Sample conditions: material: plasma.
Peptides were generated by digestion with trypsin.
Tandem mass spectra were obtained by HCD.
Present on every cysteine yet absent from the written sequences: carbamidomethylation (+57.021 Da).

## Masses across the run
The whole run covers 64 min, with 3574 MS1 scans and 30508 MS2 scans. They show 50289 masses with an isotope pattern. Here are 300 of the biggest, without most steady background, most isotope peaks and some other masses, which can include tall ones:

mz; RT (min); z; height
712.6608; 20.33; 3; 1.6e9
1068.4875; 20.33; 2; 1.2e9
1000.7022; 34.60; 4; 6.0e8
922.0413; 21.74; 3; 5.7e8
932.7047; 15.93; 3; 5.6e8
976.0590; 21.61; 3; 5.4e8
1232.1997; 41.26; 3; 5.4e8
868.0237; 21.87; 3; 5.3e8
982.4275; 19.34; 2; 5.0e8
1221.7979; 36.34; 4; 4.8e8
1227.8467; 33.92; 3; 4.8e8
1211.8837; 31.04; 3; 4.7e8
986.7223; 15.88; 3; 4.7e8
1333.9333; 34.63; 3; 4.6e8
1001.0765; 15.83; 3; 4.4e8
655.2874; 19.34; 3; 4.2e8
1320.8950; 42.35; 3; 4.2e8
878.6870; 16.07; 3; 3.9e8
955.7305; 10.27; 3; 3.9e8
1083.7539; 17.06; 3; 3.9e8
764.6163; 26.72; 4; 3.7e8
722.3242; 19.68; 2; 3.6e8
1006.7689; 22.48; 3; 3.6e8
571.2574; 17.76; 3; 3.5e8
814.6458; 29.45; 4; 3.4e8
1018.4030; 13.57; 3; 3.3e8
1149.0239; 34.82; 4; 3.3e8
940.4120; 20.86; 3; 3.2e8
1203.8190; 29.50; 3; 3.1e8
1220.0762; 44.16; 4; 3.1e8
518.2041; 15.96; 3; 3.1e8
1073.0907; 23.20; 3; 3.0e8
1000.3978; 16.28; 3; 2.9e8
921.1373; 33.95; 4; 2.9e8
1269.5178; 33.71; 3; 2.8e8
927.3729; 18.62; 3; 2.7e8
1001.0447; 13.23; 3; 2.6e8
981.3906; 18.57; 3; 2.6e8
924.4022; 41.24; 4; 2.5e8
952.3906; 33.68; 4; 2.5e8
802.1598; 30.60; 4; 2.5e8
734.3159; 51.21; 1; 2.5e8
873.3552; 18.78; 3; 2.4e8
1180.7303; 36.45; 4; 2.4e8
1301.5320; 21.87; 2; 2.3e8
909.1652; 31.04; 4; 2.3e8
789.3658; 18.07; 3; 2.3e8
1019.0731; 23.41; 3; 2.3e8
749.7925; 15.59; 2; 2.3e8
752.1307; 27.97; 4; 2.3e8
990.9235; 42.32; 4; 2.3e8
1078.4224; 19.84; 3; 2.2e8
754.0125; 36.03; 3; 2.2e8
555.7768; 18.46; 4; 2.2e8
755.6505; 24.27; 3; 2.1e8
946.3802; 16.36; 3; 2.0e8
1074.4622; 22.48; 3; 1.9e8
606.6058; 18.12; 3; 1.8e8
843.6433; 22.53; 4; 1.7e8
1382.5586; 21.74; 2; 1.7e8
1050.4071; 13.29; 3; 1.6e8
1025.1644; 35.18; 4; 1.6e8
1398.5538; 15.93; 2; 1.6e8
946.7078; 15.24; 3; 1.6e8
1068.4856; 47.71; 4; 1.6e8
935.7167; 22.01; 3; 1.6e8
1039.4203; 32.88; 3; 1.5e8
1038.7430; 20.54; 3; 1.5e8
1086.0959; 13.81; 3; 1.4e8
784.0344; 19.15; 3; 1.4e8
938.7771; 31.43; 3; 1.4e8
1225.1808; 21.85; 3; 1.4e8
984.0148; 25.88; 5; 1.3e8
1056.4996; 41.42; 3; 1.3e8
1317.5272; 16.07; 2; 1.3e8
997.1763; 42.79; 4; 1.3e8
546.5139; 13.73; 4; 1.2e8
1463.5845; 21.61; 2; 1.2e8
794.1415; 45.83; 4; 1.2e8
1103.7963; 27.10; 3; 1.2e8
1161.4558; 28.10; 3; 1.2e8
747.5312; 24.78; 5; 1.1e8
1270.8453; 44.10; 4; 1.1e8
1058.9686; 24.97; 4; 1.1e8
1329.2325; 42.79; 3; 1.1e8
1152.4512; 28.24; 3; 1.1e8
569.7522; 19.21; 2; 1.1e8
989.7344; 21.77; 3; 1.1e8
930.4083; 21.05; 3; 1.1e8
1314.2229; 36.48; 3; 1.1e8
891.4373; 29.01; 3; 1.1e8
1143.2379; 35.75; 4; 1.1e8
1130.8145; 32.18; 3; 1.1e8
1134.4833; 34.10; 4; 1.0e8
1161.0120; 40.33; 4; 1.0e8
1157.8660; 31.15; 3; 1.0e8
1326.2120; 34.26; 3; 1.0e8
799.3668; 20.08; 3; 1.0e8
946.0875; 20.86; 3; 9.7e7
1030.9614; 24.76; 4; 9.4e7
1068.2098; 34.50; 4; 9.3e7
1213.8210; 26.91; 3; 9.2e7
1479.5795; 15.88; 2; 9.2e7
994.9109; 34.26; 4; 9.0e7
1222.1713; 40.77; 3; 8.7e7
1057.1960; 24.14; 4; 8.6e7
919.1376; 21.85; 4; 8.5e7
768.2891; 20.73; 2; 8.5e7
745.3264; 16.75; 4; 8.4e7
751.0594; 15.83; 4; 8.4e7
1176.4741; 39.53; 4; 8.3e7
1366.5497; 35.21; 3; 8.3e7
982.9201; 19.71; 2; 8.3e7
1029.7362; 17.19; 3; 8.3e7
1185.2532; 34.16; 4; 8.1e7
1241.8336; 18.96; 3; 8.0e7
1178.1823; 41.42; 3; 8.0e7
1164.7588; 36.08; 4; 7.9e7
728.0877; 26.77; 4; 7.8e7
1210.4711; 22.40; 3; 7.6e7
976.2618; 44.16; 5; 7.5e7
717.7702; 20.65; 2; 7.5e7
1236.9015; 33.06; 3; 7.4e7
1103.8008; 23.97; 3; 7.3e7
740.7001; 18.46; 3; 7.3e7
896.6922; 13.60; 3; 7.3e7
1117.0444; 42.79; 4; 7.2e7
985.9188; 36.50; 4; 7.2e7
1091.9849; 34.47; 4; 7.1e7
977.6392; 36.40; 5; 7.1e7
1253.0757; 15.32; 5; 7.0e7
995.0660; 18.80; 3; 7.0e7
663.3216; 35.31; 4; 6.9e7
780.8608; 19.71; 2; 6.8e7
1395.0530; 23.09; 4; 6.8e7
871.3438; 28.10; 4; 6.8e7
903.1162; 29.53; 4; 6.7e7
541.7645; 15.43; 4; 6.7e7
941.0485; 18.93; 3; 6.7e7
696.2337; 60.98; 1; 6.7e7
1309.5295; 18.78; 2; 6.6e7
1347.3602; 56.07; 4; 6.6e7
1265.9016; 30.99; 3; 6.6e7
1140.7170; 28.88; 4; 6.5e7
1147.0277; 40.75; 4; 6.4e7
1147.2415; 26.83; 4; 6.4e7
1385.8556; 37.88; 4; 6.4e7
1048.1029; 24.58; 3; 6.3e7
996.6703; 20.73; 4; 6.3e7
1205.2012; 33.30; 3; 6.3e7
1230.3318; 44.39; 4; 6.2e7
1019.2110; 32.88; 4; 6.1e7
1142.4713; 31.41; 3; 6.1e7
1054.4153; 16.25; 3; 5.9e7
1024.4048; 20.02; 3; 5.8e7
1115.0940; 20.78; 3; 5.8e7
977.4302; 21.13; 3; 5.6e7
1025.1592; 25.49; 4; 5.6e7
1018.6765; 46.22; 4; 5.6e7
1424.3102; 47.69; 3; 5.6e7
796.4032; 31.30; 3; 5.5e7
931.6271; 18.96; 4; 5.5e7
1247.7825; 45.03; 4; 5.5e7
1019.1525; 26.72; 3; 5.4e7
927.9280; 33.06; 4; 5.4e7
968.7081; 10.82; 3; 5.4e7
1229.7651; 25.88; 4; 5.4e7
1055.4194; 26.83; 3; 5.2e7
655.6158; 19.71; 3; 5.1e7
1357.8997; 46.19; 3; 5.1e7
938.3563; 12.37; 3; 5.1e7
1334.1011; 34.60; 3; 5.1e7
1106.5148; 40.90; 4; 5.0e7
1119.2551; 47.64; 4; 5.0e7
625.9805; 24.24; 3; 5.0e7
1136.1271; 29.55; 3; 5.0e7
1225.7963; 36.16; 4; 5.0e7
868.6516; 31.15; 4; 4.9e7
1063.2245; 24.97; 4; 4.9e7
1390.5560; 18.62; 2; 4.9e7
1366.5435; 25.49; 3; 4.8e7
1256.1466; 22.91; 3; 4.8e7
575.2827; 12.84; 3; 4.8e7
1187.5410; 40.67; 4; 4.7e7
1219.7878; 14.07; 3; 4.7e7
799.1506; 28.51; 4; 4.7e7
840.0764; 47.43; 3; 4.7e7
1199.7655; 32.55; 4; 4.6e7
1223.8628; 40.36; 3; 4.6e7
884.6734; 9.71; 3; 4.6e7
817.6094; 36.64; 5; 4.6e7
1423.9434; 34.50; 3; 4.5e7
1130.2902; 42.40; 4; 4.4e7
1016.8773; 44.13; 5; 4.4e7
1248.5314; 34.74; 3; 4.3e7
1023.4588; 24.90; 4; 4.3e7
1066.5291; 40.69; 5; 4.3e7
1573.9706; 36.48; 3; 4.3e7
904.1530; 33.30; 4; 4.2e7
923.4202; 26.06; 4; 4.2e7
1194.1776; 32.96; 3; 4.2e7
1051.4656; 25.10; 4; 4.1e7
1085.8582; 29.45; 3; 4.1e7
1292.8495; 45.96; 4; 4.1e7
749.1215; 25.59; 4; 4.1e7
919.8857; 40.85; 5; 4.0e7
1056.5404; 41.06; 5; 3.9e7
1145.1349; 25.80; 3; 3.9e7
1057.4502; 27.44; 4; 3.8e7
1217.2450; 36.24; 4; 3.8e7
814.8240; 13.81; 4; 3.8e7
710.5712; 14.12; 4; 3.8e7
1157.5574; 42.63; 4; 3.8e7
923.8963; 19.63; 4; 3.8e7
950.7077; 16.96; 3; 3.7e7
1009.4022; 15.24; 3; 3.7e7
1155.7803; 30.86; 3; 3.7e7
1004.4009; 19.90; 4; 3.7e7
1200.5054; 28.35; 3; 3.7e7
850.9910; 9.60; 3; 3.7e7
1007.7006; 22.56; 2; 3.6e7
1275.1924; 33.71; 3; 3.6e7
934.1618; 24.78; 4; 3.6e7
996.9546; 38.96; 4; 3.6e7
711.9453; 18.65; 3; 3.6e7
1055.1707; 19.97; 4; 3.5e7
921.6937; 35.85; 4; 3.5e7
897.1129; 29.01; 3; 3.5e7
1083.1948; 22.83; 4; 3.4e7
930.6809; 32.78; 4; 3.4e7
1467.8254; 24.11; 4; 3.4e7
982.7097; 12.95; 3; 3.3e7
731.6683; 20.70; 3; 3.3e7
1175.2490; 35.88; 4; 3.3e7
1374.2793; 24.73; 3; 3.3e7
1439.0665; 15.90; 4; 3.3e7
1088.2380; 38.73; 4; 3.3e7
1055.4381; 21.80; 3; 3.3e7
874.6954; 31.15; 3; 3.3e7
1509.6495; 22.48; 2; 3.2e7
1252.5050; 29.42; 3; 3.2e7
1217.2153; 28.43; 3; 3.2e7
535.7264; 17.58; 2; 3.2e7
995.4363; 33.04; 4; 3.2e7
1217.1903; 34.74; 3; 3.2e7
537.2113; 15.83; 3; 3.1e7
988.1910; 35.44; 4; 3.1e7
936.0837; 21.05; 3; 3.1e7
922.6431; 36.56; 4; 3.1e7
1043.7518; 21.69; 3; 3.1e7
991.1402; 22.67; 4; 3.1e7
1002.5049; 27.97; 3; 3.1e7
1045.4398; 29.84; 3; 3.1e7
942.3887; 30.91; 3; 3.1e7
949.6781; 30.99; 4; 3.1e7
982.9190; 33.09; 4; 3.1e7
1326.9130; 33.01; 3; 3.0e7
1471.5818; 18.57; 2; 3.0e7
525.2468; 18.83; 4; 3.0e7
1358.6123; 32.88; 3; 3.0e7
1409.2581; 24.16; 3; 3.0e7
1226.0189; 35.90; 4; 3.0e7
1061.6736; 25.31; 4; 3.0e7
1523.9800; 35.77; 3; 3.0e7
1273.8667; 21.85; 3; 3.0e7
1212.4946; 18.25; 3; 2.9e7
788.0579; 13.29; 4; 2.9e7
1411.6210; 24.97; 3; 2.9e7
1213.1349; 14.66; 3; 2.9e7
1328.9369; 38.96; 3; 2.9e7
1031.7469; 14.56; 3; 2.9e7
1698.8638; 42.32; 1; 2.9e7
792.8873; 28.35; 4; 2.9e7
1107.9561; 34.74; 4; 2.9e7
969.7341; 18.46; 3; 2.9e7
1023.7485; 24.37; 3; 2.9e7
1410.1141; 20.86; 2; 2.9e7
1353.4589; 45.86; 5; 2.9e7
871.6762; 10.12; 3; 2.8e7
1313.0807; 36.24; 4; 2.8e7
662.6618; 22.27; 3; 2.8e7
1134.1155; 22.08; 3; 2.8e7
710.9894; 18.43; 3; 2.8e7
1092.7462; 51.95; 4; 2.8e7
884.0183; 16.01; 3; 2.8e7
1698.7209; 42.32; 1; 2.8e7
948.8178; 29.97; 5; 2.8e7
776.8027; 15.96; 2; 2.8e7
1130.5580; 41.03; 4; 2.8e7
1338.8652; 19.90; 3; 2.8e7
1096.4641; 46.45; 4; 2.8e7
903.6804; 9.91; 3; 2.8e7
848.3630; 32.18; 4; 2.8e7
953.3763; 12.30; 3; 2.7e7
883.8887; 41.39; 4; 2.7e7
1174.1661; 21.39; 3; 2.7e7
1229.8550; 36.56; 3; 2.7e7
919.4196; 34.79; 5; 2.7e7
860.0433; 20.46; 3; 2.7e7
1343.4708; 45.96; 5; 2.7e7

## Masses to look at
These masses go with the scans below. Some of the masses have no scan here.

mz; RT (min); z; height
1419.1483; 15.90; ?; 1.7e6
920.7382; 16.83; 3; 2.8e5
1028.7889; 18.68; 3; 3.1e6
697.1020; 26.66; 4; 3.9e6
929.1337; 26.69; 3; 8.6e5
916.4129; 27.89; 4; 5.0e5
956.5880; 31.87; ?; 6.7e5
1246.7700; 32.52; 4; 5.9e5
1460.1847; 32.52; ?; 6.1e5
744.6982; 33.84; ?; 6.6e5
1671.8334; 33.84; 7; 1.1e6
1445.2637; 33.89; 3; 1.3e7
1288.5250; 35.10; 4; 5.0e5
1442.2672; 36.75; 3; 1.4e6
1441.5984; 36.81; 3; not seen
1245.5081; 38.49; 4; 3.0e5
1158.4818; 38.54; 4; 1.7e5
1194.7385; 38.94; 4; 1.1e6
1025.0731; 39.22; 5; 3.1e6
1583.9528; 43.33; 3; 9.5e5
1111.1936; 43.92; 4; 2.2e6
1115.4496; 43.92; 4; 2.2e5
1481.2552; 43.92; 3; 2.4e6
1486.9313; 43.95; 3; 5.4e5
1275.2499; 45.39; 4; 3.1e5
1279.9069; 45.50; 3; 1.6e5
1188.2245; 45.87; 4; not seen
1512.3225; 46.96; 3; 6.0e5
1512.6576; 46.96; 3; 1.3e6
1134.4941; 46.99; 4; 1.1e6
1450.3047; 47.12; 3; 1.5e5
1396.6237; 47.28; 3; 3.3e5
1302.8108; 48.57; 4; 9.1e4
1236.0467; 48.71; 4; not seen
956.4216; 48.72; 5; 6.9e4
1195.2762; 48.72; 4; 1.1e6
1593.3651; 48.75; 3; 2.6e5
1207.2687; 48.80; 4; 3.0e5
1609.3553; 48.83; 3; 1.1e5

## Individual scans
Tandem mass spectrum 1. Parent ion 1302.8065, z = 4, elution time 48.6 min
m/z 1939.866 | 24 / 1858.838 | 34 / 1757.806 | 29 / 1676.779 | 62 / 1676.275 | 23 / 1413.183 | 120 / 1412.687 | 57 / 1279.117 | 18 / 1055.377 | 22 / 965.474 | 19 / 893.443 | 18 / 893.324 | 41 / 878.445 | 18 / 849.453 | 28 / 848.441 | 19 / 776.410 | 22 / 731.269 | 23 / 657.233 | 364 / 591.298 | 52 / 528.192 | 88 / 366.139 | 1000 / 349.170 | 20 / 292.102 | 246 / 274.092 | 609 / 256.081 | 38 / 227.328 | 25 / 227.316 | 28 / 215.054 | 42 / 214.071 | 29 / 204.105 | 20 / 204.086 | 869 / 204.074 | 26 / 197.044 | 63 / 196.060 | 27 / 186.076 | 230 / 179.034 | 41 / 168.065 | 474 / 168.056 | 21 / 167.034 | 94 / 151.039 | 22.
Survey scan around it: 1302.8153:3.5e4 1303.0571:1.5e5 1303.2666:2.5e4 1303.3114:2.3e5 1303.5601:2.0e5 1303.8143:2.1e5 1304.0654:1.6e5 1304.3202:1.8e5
Proposed peptide: no reliable match

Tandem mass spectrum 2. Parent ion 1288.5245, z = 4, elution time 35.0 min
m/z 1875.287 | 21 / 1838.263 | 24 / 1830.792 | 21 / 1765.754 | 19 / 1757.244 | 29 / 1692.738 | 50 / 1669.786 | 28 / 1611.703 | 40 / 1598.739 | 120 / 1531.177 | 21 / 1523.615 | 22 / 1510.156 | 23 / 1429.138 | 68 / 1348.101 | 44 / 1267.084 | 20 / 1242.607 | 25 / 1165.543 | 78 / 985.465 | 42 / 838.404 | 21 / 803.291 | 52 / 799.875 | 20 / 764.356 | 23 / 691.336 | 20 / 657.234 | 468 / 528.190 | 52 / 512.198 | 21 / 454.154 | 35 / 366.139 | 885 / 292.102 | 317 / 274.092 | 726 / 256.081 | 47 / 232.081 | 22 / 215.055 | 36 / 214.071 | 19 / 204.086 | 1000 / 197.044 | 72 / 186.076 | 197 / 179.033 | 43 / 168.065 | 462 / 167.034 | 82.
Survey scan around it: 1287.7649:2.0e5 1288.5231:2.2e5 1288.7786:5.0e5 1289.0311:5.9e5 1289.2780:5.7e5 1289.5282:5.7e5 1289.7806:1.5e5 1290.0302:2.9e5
Proposed peptide: ENLTAPGSDSAVFFEQGTTR, glycosylated (about 3024 Da of glycan, composition uncertain) (strong, 90%)
Peak identities:
- y6, 691.336
- y7 +F, 838.404
- y8 +F, 985.465
- y11 +SAV, 1242.607
- y15, 1598.739
- y15^2, 799.875
- y16 +A, 1669.786
- oxonium HexNAc-2H2O, 168.065
- oxonium HexNAc-H2O, 186.076
- oxonium HexNAc, 204.086
- oxonium NeuAc-H2O, 274.092
- oxonium NeuAc, 292.102
- oxonium HexHexNAc, 366.139
- oxonium HexHexNAcFuc, 512.198
- oxonium Hex2HexNAc, 528.190
- oxonium HexHexNAcNeuAc, 657.234
- Y1^2, 1165.543
- Y2^2, 1267.084
- Y3^2, 1348.101
- Y4^2, 1429.138
- Y5^2, 1510.156

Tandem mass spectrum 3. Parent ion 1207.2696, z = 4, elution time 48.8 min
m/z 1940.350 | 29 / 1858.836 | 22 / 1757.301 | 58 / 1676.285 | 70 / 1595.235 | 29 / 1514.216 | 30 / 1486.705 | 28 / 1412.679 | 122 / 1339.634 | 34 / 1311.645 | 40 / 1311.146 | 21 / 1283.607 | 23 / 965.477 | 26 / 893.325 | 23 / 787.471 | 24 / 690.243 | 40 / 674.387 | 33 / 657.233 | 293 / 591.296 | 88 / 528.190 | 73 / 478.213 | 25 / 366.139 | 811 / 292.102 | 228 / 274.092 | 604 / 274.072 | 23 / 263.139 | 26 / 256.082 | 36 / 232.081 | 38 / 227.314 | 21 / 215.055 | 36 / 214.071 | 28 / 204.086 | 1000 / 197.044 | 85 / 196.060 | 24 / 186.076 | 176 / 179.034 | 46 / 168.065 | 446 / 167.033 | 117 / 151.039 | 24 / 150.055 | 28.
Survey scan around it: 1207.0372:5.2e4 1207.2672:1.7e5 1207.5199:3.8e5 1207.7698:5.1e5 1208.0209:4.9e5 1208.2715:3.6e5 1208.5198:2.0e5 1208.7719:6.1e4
Proposed peptide: VYLQGLIDCYLFGN(+2204.77)SSTVLEDSK (strong, 90%)
Peak identities:
- y4, 478.213
- y5 +L, 591.296
- y9, 965.477
- y12 +FGN, 1283.607
- b2 +VY, 263.139
- b6, 674.387
- b7 +I, 787.471
- oxonium HexNAc-2H2O, 168.065
- oxonium HexNAc-H2O, 186.076
- oxonium HexNAc, 204.086
- oxonium NeuAc-H2O, 274.092
- oxonium NeuAc, 292.102
- oxonium HexHexNAc, 366.139
- oxonium Hex2HexNAc, 528.190
- oxonium HexHexNAcNeuAc, 657.233
- Y0^2, 1311.146
- Y1^2, 1412.679
- Y2^2, 1514.216
- Y3^2, 1595.235
- Y4^2, 1676.285
- Y5^2, 1757.301
- Y0^2 13C, 1311.645

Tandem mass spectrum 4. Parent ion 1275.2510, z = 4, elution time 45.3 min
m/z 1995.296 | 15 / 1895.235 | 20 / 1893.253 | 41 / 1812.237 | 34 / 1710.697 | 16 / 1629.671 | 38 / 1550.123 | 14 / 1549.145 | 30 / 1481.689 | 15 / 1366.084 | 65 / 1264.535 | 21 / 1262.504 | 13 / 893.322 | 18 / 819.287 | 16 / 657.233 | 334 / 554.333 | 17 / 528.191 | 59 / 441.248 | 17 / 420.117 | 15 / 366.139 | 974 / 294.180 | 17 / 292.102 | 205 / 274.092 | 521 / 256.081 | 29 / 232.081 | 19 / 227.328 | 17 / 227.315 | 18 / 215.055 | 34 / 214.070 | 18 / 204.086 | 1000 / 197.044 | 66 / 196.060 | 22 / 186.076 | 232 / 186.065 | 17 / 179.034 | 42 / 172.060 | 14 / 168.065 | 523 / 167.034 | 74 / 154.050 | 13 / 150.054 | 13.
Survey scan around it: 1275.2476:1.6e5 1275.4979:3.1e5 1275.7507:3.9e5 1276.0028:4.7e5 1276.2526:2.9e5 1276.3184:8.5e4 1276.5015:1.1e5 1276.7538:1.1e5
Proposed peptide: no reliable match

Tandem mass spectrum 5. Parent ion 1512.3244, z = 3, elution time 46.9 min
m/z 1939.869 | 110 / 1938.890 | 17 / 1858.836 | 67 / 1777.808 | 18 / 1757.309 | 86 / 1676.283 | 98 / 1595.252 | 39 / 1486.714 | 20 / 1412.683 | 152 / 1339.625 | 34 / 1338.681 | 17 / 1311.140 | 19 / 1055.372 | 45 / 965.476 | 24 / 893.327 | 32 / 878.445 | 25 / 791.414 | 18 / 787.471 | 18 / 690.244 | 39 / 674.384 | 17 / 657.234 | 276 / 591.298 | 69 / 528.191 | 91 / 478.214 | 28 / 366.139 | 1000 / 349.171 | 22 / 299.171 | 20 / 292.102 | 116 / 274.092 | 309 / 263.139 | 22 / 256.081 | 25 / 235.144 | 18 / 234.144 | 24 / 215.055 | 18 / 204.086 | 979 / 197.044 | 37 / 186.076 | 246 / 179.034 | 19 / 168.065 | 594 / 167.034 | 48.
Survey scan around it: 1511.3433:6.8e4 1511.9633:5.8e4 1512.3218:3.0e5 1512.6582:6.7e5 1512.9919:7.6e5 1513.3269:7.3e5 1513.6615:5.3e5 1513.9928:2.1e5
Proposed peptide: VYLQGLIDCYLFGN(+1913.68)SSTVLEDSK (strong, 90%)
Peak identities:
- y2 +SK, 234.144
- y3 +D, 349.171
- y4 +E, 478.214
- y5 +L, 591.298
- y7 +TV, 791.414
- y8 +S, 878.445
- y9 +S, 965.476
- b2 +VY, 263.139
- b6, 674.384
- b7 +I, 787.471
- b11, 1338.681
- a2, 235.144
- oxonium HexNAc-2H2O, 168.065
- oxonium HexNAc-H2O, 186.076
- oxonium HexNAc, 204.086
- oxonium NeuAc-H2O, 274.092
- oxonium NeuAc, 292.102
- oxonium HexHexNAc, 366.139
- oxonium Hex2HexNAc, 528.191
- oxonium HexHexNAcNeuAc, 657.234
- Y0^2, 1311.140
- Y1^2, 1412.683
- Y3^2, 1595.252
- Y4^2, 1676.283
- Y5^2, 1757.309
- internal-LQG, 299.171

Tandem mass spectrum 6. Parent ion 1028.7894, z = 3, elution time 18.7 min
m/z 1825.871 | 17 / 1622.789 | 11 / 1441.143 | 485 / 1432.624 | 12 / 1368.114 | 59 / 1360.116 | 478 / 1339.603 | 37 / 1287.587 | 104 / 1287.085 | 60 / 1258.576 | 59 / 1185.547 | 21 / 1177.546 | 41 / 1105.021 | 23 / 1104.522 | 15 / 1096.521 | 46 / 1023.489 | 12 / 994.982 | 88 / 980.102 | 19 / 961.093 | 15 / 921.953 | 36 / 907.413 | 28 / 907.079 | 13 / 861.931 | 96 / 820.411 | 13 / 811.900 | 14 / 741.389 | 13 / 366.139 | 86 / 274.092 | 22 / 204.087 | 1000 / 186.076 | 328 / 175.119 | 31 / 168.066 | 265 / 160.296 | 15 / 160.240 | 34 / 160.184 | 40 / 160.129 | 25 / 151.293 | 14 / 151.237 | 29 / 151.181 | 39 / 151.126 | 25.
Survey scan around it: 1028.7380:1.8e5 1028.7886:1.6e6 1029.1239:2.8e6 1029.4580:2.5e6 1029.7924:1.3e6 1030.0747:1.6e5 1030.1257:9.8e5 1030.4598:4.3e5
Proposed peptide: no peptide assigned

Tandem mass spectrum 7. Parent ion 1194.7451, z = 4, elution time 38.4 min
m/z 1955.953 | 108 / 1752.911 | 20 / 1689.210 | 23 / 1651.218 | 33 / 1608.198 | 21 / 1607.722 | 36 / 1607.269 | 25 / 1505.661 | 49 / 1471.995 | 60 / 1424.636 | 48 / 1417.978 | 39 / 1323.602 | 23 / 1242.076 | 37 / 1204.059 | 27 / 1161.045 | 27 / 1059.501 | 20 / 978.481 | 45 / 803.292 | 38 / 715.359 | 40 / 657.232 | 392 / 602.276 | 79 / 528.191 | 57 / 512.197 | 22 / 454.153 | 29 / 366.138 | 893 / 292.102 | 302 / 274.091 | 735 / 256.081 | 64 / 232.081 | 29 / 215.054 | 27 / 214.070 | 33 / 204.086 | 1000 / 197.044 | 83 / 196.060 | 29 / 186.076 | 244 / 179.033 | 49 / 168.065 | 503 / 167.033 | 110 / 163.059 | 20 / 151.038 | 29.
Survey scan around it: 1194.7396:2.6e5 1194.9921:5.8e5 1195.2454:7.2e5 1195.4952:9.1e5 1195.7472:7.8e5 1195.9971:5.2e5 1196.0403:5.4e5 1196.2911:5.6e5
Proposed peptide: unidentified

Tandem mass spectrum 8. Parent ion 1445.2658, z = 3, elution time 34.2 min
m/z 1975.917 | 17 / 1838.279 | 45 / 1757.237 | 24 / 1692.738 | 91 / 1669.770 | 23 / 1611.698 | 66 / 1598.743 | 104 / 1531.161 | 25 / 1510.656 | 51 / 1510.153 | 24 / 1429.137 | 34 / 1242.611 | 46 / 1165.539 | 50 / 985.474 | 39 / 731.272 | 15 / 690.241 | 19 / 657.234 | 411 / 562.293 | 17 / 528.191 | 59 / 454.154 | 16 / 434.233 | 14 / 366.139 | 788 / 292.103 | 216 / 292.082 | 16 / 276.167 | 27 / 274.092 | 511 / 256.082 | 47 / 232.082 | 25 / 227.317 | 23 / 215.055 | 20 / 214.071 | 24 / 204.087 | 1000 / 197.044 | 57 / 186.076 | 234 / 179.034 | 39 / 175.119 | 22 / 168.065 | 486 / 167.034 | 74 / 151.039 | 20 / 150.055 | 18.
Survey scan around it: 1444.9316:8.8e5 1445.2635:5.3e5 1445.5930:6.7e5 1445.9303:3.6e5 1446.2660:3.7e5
Proposed peptide: EN(+2204.77)LTAPGSDSAVFFEQGTTR isolated at M+2 (strong, 90%)
Peak identities:
- y1 +R, 175.119
- y2 +T, 276.167
- y4 +GT, 434.233
- y5 +Q, 562.293
- y8 +FFE, 985.474
- y11 +SAV, 1242.611
- y15, 1598.743
- y16 +A, 1669.770
- oxonium HexNAc-2H2O, 168.065
- oxonium HexNAc-H2O, 186.076
- oxonium HexNAc, 204.087
- oxonium NeuAc-H2O, 274.092
- oxonium NeuAc, 292.103
- oxonium HexHexNAc, 366.139
- oxonium Hex2HexNAc, 528.191
- oxonium HexHexNAcNeuAc, 657.234
- Y1^2, 1165.539
- Y4^2, 1429.137
- Y5^2, 1510.153
- Y5^2 13C, 1510.656

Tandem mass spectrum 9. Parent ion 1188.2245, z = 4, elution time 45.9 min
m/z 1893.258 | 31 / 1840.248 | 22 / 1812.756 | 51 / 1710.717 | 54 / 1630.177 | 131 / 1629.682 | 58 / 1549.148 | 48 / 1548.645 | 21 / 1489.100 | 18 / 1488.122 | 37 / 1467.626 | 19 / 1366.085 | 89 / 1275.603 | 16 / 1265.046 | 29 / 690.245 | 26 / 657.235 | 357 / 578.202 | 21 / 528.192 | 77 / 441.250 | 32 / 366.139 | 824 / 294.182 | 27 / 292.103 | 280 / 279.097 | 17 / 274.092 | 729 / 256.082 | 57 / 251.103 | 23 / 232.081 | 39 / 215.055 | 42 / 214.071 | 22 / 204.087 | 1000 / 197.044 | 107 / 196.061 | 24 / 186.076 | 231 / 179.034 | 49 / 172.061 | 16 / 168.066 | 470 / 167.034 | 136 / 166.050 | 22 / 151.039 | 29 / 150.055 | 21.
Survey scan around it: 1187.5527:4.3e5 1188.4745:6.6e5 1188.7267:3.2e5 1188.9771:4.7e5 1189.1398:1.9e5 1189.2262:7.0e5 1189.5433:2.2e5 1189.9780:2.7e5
Proposed peptide: unidentified

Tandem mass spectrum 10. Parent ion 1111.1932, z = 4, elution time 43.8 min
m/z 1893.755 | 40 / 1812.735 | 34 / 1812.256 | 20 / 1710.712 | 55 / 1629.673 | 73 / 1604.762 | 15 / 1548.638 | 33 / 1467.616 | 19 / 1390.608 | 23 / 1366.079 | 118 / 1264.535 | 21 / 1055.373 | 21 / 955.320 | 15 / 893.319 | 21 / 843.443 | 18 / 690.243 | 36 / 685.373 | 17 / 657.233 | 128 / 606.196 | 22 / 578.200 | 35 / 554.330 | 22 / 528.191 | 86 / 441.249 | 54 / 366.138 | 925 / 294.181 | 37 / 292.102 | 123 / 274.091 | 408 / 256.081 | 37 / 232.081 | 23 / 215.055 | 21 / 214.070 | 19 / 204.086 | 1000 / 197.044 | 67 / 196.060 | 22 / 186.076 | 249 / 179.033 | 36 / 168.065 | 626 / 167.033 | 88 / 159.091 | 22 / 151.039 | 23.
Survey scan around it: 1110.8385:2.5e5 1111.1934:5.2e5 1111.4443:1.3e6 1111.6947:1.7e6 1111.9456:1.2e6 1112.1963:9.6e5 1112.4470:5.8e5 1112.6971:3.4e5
Proposed peptide: CSDGWSFDATTLDDN(+1913.68)GTMLFFK (strong, 90%)
Peak identities:
- y2 +FK, 294.181
- y3 +F, 441.249
- y4 +L, 554.330
- y5 +M, 685.373
- y7 +GT, 843.443
- b5, 606.196
- b8 +SFD, 955.320
- a5, 578.200
- oxonium HexNAc-2H2O, 168.065
- oxonium HexNAc-H2O, 186.076
- oxonium HexNAc, 204.086
- oxonium NeuAc-H2O, 274.091
- oxonium NeuAc, 292.102
- oxonium HexHexNAc, 366.138
- oxonium Hex2HexNAc, 528.191
- oxonium HexHexNAcNeuAc, 657.233
- Y0^2, 1264.535
- Y1^2, 1366.079
- Y2^2, 1467.616
- Y3^2, 1548.638
- Y4^2, 1629.673
- W immonium, 159.091

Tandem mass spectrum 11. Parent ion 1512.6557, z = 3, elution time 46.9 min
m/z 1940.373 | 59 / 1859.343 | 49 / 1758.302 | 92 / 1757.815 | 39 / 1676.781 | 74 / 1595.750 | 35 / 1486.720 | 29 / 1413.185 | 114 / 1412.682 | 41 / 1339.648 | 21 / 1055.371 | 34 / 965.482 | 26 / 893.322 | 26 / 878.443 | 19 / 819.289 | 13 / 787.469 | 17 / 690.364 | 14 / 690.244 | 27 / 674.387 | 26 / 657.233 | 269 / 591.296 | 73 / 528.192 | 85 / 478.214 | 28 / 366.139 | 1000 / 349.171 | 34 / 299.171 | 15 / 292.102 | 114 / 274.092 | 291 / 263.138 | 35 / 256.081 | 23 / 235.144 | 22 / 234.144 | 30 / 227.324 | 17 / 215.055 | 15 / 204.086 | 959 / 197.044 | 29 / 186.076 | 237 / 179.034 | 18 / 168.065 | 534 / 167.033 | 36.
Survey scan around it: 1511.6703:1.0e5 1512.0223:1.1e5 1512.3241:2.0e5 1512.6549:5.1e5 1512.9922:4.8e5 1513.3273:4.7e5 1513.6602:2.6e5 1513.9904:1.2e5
Proposed peptide: unassigned

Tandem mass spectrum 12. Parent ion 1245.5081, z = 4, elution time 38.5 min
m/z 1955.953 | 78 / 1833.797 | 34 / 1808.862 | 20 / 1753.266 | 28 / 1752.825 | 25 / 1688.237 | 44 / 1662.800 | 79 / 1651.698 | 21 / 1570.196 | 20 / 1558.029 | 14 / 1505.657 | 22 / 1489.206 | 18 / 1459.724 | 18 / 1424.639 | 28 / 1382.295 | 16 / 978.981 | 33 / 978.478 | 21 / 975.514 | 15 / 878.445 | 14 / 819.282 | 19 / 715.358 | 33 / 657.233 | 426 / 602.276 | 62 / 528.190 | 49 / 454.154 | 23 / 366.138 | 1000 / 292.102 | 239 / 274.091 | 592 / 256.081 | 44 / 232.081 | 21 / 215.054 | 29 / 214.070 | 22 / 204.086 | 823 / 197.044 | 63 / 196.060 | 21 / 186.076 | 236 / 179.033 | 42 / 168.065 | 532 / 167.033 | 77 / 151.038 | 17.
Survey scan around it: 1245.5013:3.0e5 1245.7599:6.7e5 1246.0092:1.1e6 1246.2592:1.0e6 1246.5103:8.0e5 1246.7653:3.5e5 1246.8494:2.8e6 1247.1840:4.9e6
Proposed peptide: unassigned

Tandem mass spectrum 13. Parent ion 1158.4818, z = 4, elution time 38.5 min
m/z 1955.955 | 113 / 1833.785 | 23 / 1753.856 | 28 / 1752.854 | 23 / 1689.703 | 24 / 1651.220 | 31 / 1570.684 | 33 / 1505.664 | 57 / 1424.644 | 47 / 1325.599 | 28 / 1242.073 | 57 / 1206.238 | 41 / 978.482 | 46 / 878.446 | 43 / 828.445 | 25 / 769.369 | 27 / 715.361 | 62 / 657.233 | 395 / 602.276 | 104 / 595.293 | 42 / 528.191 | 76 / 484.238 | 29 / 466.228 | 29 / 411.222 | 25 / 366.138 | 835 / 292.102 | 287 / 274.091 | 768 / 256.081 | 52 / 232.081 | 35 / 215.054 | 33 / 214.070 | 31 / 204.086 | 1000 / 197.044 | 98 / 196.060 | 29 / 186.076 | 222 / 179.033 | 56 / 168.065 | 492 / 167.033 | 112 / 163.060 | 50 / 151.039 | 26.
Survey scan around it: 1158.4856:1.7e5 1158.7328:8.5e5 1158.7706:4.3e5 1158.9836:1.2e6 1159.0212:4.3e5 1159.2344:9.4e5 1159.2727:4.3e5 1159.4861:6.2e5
Proposed peptide: YTGNASALFILPDQDK with an N-glycan of about 2878 Da, composition not settled (strong, 90%)
Peak identities:
- y5, 602.276
- y6 +L, 715.361
- y7 +I, 828.445
- oxonium HexNAc-2H2O, 168.065
- oxonium HexNAc-H2O, 186.076
- oxonium HexNAc, 204.086
- oxonium NeuAc-H2O, 274.091
- oxonium NeuAc, 292.102
- oxonium HexHexNAc, 366.138
- oxonium Hex2HexNAc, 528.191
- oxonium HexHexNAcNeuAc, 657.233
- Y1^2, 978.482
- Y4^2, 1242.073
- Y0, 1752.854
- Y1, 1955.955
- Y0 13C, 1753.856

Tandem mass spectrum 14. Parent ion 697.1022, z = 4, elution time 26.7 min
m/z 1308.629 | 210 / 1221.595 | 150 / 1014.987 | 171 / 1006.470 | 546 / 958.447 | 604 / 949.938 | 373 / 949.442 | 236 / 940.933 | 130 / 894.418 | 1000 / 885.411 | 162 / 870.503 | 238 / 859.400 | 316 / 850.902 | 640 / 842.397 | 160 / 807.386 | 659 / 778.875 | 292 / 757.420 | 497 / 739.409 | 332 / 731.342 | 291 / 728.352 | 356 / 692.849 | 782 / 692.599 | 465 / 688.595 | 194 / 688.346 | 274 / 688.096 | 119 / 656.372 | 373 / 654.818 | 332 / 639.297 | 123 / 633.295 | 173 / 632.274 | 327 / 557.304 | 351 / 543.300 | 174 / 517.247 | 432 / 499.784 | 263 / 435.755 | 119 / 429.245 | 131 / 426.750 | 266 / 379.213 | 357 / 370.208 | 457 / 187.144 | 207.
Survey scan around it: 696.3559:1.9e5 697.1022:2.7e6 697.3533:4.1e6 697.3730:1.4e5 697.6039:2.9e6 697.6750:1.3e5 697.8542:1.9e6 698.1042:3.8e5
Proposed peptide: TGKAAQVTIQSSGTFSSKFQVDNNNR (very strong, 99%)
Peak identities:
- y4, 517.247
- y5 +D, 632.274
- y6 +V, 731.342
- y7 +Q, 859.400
- y8 +F, 1006.470
- y10 +SK, 1221.595
- y11 +S, 1308.629
- y11^2, 654.818
- y12^2 +F, 728.352
- y13^2 +T, 778.875
- y14^2 +G, 807.386
- y15^2 +S, 850.902
- y16^2 +S, 894.418
- y17^2 +Q, 958.447
- y17^3, 639.297
- y18^2 +I, 1014.987
- b5, 429.245
- b6 +Q, 557.304
- b7 +V, 656.372
- b8 +T, 757.420
- b8^2, 379.213
- b9 +I, 870.503
- b9^2, 435.755
- b10^2 +Q, 499.784
- b11^2 +S, 543.300
- y15-17^2, 842.397
- y16-18^2, 885.411
- y17-18^2, 949.442
- y17-17^2, 949.938
- b8-18, 739.409
- b8-18^2, 370.208
- b9-18^2, 426.750
- precursor-18^4, 692.599
- precursor-17^4, 692.849

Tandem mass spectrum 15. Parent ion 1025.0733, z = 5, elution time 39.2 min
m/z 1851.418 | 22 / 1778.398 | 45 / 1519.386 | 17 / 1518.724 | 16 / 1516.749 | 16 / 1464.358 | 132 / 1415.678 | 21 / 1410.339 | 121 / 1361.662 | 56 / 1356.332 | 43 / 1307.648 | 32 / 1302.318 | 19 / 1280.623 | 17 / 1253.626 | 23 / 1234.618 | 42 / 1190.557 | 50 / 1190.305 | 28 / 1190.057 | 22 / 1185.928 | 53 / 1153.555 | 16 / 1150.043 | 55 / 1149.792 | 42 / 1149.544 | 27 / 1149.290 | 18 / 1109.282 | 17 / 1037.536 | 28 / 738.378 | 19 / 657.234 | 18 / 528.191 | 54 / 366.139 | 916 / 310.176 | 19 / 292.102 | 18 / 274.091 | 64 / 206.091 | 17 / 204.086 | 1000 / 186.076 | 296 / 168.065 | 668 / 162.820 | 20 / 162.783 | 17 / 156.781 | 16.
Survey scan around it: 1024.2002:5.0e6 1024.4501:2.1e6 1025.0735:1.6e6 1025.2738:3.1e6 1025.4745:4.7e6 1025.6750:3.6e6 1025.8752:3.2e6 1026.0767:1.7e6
Proposed peptide: unassigned

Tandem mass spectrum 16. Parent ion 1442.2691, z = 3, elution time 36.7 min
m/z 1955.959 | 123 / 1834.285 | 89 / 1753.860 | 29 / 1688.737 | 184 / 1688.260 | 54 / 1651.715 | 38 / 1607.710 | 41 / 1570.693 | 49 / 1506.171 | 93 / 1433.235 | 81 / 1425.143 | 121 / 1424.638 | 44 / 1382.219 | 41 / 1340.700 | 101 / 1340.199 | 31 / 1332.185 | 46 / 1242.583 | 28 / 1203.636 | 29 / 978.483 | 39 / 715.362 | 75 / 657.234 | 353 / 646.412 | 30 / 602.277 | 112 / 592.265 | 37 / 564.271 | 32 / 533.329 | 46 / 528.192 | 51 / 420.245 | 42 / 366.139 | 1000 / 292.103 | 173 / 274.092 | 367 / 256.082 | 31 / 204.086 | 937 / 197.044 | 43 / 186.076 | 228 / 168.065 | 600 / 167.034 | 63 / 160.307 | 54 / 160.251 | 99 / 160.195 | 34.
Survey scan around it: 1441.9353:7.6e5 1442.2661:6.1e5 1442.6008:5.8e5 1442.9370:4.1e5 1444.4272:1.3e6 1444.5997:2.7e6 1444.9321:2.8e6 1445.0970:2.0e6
Proposed peptide: no reliable match

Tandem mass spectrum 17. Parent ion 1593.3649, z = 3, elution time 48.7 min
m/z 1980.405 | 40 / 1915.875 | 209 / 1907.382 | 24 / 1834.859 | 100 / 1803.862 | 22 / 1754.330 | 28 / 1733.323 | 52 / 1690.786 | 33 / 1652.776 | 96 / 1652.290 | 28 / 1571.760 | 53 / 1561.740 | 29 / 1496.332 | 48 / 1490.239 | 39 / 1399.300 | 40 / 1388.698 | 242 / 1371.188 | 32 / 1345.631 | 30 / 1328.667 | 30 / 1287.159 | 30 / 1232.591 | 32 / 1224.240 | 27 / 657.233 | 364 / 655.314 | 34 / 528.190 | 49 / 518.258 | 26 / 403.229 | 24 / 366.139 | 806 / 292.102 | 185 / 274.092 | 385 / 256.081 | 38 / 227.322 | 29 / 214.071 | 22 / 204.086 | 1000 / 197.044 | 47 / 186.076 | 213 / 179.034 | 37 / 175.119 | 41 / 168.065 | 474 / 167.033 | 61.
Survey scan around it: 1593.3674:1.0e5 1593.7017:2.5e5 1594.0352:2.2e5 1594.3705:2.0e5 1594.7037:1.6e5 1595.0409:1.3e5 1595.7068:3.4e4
Proposed peptide: VTQN(+2204.77)LTLIEESLTSEFIHDIDR (strong, 90%)
Peak identities:
- y1 +R, 175.119
- y3 +ID, 403.229
- y4 +D, 518.258
- y5 +H, 655.314
- y10, 1232.591
- y13 +ESL, 1561.740
- y14 +E, 1690.786
- y15 +I, 1803.862
- y11-17, 1328.667
- oxonium HexNAc-2H2O, 168.065
- oxonium HexNAc-H2O, 186.076
- oxonium HexNAc, 204.086
- oxonium NeuAc-H2O, 274.092
- oxonium NeuAc, 292.102
- oxonium HexHexNAc, 366.139
- oxonium Hex2HexNAc, 528.190
- oxonium HexHexNAcNeuAc, 657.233
- Y0^2, 1287.159
- Y1^2, 1388.698
- Y2^2, 1490.239
- Y4^2, 1652.290
- Y5^2, 1733.323

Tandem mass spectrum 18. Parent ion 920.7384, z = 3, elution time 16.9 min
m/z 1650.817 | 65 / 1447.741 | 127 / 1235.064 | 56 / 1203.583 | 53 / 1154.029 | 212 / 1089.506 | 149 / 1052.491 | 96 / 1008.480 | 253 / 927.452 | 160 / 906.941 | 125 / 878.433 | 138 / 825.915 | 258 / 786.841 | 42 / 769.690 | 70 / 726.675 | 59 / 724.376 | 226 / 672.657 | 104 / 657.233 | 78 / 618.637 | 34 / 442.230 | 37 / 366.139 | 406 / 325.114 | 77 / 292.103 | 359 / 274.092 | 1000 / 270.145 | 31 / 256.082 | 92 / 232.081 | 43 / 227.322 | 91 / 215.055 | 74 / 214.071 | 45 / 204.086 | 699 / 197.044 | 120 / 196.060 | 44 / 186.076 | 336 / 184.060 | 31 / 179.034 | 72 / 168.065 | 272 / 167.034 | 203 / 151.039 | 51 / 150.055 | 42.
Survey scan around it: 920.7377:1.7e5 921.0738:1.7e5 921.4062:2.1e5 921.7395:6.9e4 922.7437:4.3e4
Proposed peptide: no confident match

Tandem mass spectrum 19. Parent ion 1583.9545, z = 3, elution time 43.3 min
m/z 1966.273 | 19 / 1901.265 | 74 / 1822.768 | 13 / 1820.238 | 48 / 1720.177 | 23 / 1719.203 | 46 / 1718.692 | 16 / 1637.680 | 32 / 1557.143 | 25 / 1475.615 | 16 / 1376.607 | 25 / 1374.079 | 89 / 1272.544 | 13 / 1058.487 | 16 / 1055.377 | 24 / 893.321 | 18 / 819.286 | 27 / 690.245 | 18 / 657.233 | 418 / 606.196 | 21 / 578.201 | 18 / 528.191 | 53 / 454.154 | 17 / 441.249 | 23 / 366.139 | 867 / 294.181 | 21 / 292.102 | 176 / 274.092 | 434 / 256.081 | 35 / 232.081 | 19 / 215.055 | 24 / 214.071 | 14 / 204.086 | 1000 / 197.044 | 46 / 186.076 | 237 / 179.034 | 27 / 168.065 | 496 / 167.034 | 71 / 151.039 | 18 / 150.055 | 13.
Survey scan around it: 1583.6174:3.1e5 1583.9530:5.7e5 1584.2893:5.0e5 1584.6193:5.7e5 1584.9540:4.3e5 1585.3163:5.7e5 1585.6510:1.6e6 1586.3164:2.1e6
Proposed peptide: none found

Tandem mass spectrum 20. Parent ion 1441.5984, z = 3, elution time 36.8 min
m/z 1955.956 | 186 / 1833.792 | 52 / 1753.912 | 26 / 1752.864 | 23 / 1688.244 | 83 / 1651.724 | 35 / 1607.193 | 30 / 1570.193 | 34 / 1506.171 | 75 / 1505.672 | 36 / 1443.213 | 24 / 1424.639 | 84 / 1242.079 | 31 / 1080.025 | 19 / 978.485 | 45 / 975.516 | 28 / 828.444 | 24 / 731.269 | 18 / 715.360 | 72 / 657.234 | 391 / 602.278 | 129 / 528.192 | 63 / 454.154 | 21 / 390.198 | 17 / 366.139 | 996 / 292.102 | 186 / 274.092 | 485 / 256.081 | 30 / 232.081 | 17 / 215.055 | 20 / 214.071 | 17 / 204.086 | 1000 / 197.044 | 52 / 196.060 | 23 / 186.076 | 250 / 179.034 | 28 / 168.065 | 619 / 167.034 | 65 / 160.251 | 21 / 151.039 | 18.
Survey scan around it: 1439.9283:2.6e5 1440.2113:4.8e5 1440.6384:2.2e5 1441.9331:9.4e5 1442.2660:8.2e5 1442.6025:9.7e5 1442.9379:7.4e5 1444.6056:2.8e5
Proposed peptide: YTGN(+2569.90)ASALFILPDQDK (strong, 90%)
Peak identities:
- y3 +QDK, 390.198
- y5 +PD, 602.278
- y6 +L, 715.360
- y7 +I, 828.444
- y8 +F, 975.516
- oxonium HexNAc-2H2O, 168.065
- oxonium HexNAc-H2O, 186.076
- oxonium HexNAc, 204.086
- oxonium NeuAc-H2O, 274.092
- oxonium NeuAc, 292.102
- oxonium HexHexNAc, 366.139
- oxonium Hex2HexNAc, 528.192
- oxonium HexHexNAcNeuAc, 657.234
- Y1^2, 978.485
- Y2^2, 1080.025
- Y4^2, 1242.079
- Y0, 1752.864
- Y1, 1955.956

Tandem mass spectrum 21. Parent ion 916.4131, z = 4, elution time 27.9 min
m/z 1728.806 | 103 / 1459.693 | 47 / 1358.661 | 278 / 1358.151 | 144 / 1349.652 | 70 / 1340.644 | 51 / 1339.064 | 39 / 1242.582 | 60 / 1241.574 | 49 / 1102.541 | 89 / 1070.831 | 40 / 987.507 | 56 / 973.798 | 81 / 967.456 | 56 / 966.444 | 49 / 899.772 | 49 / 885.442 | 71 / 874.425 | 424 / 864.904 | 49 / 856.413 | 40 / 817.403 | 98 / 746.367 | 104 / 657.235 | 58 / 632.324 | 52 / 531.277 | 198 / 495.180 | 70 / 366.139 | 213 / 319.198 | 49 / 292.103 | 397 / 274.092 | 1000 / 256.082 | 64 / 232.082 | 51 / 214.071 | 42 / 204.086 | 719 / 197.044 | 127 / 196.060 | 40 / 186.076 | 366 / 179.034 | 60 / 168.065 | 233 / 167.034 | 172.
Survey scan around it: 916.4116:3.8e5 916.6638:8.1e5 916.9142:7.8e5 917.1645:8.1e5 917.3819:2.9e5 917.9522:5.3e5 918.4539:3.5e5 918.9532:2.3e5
Proposed peptide: ATSSPGLRDGSPDVTTADIGANTPDATK + O-linked sugar of composition HexNAc1Hex1NeuAc2 (+947.323 Da) (site open) (strong, 90%)
Peak identities:
- y3 +ATK, 319.198
- y5 +PD, 531.277
- y6 +T, 632.324
- y7 +N, 746.367
- y8 +A, 817.403
- y9 +G, 874.425
- y10 +I, 987.507
- y11 +D, 1102.541
- b9, 885.442
- b13, 1241.574
- b14 +V, 1340.644
- b18, 1728.806
- b18^2, 864.904
- y9-18, 856.413
- oxonium HexNAc-2H2O, 168.065
- oxonium HexNAc-H2O, 186.076
- oxonium HexNAc, 204.086
- oxonium NeuAc-H2O, 274.092
- oxonium NeuAc, 292.103
- oxonium HexHexNAc, 366.139
- oxonium HexHexNAcNeuAc, 657.235
- Y0^2, 1358.151
- Y1^2, 1459.693
- b13 13C, 1242.582
- Y0^2 13C, 1358.661

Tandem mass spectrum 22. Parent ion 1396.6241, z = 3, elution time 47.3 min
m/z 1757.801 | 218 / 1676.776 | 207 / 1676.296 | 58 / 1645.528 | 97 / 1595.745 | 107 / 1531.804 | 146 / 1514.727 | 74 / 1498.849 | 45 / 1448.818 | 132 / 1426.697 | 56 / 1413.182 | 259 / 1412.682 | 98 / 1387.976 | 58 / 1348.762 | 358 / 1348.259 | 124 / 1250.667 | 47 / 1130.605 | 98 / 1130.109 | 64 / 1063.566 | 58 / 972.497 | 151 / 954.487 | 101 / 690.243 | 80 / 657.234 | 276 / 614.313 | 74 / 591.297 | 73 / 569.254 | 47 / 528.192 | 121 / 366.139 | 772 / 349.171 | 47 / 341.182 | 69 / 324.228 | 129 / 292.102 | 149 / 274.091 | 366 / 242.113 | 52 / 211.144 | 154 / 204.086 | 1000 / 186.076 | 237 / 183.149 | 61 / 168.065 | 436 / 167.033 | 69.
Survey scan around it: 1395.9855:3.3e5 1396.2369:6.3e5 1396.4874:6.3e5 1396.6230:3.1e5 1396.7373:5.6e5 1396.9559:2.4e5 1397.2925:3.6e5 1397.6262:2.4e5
Proposed peptide: none found

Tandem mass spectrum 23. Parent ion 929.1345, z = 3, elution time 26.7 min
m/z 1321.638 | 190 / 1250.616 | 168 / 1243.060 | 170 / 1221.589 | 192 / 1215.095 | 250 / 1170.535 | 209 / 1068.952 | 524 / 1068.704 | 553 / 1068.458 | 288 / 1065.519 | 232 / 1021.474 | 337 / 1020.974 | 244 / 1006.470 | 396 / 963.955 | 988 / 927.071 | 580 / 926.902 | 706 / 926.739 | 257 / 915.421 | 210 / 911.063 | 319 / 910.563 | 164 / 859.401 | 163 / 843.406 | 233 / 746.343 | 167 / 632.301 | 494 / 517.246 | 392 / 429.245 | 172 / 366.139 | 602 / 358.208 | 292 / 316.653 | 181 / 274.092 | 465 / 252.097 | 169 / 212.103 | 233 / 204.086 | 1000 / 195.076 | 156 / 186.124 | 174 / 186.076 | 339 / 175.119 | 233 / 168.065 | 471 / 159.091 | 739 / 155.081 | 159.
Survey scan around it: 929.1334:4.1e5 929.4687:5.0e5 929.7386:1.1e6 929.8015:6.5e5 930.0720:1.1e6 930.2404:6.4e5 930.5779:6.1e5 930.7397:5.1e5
The same neutral mass as scan 14, at another charge and at about the same time. The peaks in common include scan 14's b5, y4, y7, y8 and y10.
Proposed peptide: TGKAAQVTIQSSGTFSSKFQVDNNNR (strong, 90%)
Peak identities:
- y1 +R, 175.119
- y4 +NNN, 517.246
- y7 +QVD, 859.401
- y8 +F, 1006.470
- y10 +SK, 1221.589
- y19^2, 1065.519
- b4, 358.208
- b5 +A, 429.245

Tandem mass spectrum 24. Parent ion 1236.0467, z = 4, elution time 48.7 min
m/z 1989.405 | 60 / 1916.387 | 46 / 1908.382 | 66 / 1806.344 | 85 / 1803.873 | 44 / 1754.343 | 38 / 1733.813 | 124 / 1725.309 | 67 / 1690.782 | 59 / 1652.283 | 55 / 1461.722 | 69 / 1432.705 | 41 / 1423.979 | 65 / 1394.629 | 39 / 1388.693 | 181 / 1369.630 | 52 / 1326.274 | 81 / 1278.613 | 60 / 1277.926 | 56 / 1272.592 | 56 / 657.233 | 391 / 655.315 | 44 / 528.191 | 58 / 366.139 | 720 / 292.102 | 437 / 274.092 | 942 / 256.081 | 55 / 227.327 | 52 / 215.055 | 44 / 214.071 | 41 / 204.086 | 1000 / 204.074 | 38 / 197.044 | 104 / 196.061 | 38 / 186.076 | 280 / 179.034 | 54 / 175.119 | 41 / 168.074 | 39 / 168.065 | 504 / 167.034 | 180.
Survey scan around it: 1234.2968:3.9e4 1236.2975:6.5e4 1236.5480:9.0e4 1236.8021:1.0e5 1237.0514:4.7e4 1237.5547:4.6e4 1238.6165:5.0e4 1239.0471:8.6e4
Proposed peptide: VTQNLTLIEESLTSEFIHDIDR with an N-glycan of about 2368 Da, composition not settled (strong, 90%)
Peak identities:
- y1 +R, 175.119
- y5, 655.315
- y12, 1432.705
- y14 +EE, 1690.782
- y15 +I, 1803.873
- oxonium HexNAc-2H2O, 168.065
- oxonium HexNAc-H2O, 186.076
- oxonium HexNAc, 204.086
- oxonium NeuAc-H2O, 274.092
- oxonium NeuAc, 292.102
- oxonium HexHexNAc, 366.139
- oxonium Hex2HexNAc, 528.191
- oxonium HexHexNAcNeuAc, 657.233
- Y1^2, 1388.693
- Y1+Fuc^2, 1461.722
- Y4^2, 1652.283

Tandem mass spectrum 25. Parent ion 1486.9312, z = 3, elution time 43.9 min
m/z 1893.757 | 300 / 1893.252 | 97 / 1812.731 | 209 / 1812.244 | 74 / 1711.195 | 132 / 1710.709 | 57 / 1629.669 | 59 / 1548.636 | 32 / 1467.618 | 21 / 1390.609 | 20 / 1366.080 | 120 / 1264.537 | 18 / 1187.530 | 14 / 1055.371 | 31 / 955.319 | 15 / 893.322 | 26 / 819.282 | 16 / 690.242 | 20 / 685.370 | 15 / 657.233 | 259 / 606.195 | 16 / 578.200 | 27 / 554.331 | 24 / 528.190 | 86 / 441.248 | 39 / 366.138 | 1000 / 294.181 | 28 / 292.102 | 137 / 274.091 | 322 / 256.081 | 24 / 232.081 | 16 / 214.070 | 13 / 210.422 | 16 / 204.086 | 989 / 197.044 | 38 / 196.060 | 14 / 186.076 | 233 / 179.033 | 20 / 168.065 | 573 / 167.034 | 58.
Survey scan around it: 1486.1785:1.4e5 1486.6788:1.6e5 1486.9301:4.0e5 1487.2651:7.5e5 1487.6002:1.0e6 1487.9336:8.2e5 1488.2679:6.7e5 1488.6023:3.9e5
Proposed peptide: CSDGWSFDATTLDDNGTMLFFK plus an N-glycan near 1931 Da; its composition is open (strong, 90%)
Peak identities:
- y2 +FK, 294.181
- y3 +F, 441.248
- y4 +L, 554.331
- y5 +M, 685.370
- y10, 1187.530
- b5, 606.195
- b8 +SFD, 955.319
- a5, 578.200
- oxonium HexNAc-2H2O, 168.065
- oxonium HexNAc-H2O, 186.076
- oxonium HexNAc, 204.086
- oxonium HexHexNAc, 366.138
- oxonium Hex2HexNAc, 528.190
- Y0^2, 1264.537
- Y1^2, 1366.080
- Y2^2, 1467.618
- Y3^2, 1548.636
- Y4^2, 1629.669

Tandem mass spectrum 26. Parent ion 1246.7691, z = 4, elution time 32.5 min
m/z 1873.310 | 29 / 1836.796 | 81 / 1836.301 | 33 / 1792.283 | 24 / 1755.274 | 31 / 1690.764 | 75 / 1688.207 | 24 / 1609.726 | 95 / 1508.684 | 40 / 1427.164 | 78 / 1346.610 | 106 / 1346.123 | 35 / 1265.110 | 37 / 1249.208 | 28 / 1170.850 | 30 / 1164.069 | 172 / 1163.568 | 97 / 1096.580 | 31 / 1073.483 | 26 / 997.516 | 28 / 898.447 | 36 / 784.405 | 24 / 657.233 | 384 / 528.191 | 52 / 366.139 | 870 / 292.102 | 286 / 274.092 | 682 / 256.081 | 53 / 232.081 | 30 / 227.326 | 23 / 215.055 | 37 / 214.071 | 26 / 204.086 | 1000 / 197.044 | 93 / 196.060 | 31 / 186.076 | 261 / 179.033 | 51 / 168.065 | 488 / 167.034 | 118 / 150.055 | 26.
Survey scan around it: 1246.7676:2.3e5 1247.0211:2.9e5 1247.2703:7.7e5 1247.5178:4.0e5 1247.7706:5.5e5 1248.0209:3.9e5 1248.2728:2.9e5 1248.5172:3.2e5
Proposed peptide: EGYSN(+2861.00)ISYIVVNHQGISSR (strong, 90%)
Peak identities:
- y7, 784.405
- y8 +N, 898.447
- y9 +V, 997.516
- y10 +V, 1096.580
- oxonium HexNAc-2H2O, 168.065
- oxonium HexNAc-H2O, 186.076
- oxonium HexNAc, 204.086
- oxonium NeuAc-H2O, 274.092
- oxonium NeuAc, 292.102
- oxonium HexHexNAc, 366.139
- oxonium Hex2HexNAc, 528.191
- oxonium HexHexNAcNeuAc, 657.233
- Y1^2, 1163.568
- Y2^2, 1265.110
- Y3^2, 1346.123
- Y4^2, 1427.164
- Y1^2 13C, 1164.069

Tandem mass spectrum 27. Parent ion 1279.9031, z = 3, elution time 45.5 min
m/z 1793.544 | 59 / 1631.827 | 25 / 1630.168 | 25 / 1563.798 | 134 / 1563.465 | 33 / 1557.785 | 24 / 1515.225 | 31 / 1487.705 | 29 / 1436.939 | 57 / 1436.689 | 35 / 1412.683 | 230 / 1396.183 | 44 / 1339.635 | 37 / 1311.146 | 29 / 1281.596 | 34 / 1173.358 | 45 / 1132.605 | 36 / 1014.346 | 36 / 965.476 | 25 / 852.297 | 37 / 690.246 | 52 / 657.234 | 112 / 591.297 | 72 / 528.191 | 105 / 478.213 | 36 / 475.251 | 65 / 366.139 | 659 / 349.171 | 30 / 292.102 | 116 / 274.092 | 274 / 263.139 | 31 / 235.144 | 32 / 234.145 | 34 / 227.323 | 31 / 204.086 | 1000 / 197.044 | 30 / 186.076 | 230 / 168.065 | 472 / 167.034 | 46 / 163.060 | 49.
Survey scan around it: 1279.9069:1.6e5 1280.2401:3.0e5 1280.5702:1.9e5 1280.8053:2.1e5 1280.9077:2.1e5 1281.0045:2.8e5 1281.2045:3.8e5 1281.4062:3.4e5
Proposed peptide: VYLQGLIDCYLFGNSSTVLEDSK with an N-glycan of about 1216 Da, composition not settled (strong, 90%)
Peak identities:
- y2 +SK, 234.145
- y3 +D, 349.171
- y4 +E, 478.213
- y5 +L, 591.297
- y9, 965.476
- b2 +VY, 263.139
- a2, 235.144
- oxonium HexNAc-2H2O, 168.065
- oxonium HexNAc-H2O, 186.076
- oxonium HexNAc, 204.086
- oxonium HexHexNAc, 366.139
- oxonium Hex2HexNAc, 528.191
- Y0^2, 1311.146
- Y1^2, 1412.683

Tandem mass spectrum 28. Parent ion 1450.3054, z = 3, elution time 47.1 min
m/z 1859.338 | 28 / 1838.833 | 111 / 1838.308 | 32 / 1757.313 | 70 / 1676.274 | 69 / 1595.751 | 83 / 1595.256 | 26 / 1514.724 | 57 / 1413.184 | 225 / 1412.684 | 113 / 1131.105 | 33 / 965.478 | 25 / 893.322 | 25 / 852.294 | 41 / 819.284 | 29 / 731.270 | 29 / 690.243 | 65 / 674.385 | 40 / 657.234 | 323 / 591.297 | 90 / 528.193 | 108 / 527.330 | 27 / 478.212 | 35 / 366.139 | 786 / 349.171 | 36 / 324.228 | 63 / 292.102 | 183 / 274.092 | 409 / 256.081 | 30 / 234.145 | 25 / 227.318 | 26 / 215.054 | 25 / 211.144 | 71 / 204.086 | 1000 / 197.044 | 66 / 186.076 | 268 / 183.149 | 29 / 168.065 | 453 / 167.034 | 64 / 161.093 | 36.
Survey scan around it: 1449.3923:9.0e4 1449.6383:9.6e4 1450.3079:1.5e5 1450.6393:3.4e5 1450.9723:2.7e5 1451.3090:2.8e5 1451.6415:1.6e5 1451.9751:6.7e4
Proposed peptide: VYLQGLIDCYLFGNSSTVLEDSK, glycosylated (about 1728 Da of glycan, composition uncertain) (strong, 90%)
Peak identities:
- y2 +SK, 234.145
- y3 +D, 349.171
- y4 +E, 478.212
- y5 +L, 591.297
- y9, 965.478
- b6, 674.385
- oxonium HexNAc-2H2O, 168.065
- oxonium HexNAc-H2O, 186.076
- oxonium HexNAc, 204.086
- oxonium HexHexNAc, 366.139
- oxonium Hex2HexNAc, 528.193
- Y1^2, 1412.684
- Y3^2, 1595.256
- Y4^2, 1676.274
- Y5^2, 1757.313
- Y1^2 13C, 1413.184
- Y3^2 13C, 1595.751

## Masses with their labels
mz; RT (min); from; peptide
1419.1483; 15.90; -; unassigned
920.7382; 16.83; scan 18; unassigned
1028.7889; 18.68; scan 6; unassigned
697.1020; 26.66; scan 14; TGKAAQVTIQSSGTFSSKFQVDNNNR
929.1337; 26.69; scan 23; TGKAAQVTIQSSGTFSSKFQVDNNNR
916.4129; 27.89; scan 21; ATSSPGLRDGSPDVTTADIGANTPDATK + O-linked sugar of composition HexNAc1Hex1NeuAc2 (+947.323 Da) (site open)
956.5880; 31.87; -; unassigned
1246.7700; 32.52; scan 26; EGYSN(+2861.00)ISYIVVNHQGISSR
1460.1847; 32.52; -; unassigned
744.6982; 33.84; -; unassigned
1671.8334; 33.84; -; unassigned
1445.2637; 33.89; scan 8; EN(+2204.77)LTAPGSDSAVFFEQGTTR isolated at M+2
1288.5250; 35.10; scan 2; ENLTAPGSDSAVFFEQGTTR carrying about 3024 Da of N-glycan of unsettled composition
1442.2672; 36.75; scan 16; unassigned
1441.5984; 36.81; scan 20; YTGN(+2569.90)ASALFILPDQDK
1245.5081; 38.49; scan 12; unassigned
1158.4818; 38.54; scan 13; YTGNASALFILPDQDK carrying about 2878 Da of N-glycan of unsettled composition
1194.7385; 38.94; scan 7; unassigned
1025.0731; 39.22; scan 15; unassigned
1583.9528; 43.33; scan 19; unassigned
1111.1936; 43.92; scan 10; CSDGWSFDATTLDDN(+1913.68)GTMLFFK
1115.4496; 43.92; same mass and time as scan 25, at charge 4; CSDGWSFDATTLDDNGTMLFFK with an N-glycan of about 1931 Da, composition not settled
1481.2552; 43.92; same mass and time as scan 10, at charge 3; CSDGWSFDATTLDDN(+1913.68)GTMLFFK
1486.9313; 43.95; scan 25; CSDGWSFDATTLDDNGTMLFFK carrying about 1931 Da of N-glycan of unsettled composition
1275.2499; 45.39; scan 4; unassigned
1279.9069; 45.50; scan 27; VYLQGLIDCYLFGNSSTVLEDSK, glycosylated (about 1216 Da of glycan, composition uncertain)
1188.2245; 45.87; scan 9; unassigned
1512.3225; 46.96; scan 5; VYLQGLIDCYLFGN(+1913.68)SSTVLEDSK
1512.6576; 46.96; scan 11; unassigned
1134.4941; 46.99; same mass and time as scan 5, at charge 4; VYLQGLIDCYLFGN(+1913.68)SSTVLEDSK
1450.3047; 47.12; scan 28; VYLQGLIDCYLFGNSSTVLEDSK carrying about 1728 Da of N-glycan of unsettled composition
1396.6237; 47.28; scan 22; unassigned
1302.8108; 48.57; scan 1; unassigned
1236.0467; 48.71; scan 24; VTQNLTLIEESLTSEFIHDIDR with an N-glycan of about 2368 Da, composition not settled
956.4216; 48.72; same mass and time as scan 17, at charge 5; VTQN(+2204.77)LTLIEESLTSEFIHDIDR
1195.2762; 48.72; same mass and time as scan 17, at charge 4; VTQN(+2204.77)LTLIEESLTSEFIHDIDR
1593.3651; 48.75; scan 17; VTQN(+2204.77)LTLIEESLTSEFIHDIDR
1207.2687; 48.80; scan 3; VYLQGLIDCYLFGN(+2204.77)SSTVLEDSK
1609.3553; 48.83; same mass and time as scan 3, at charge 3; VYLQGLIDCYLFGN(+2204.77)SSTVLEDSK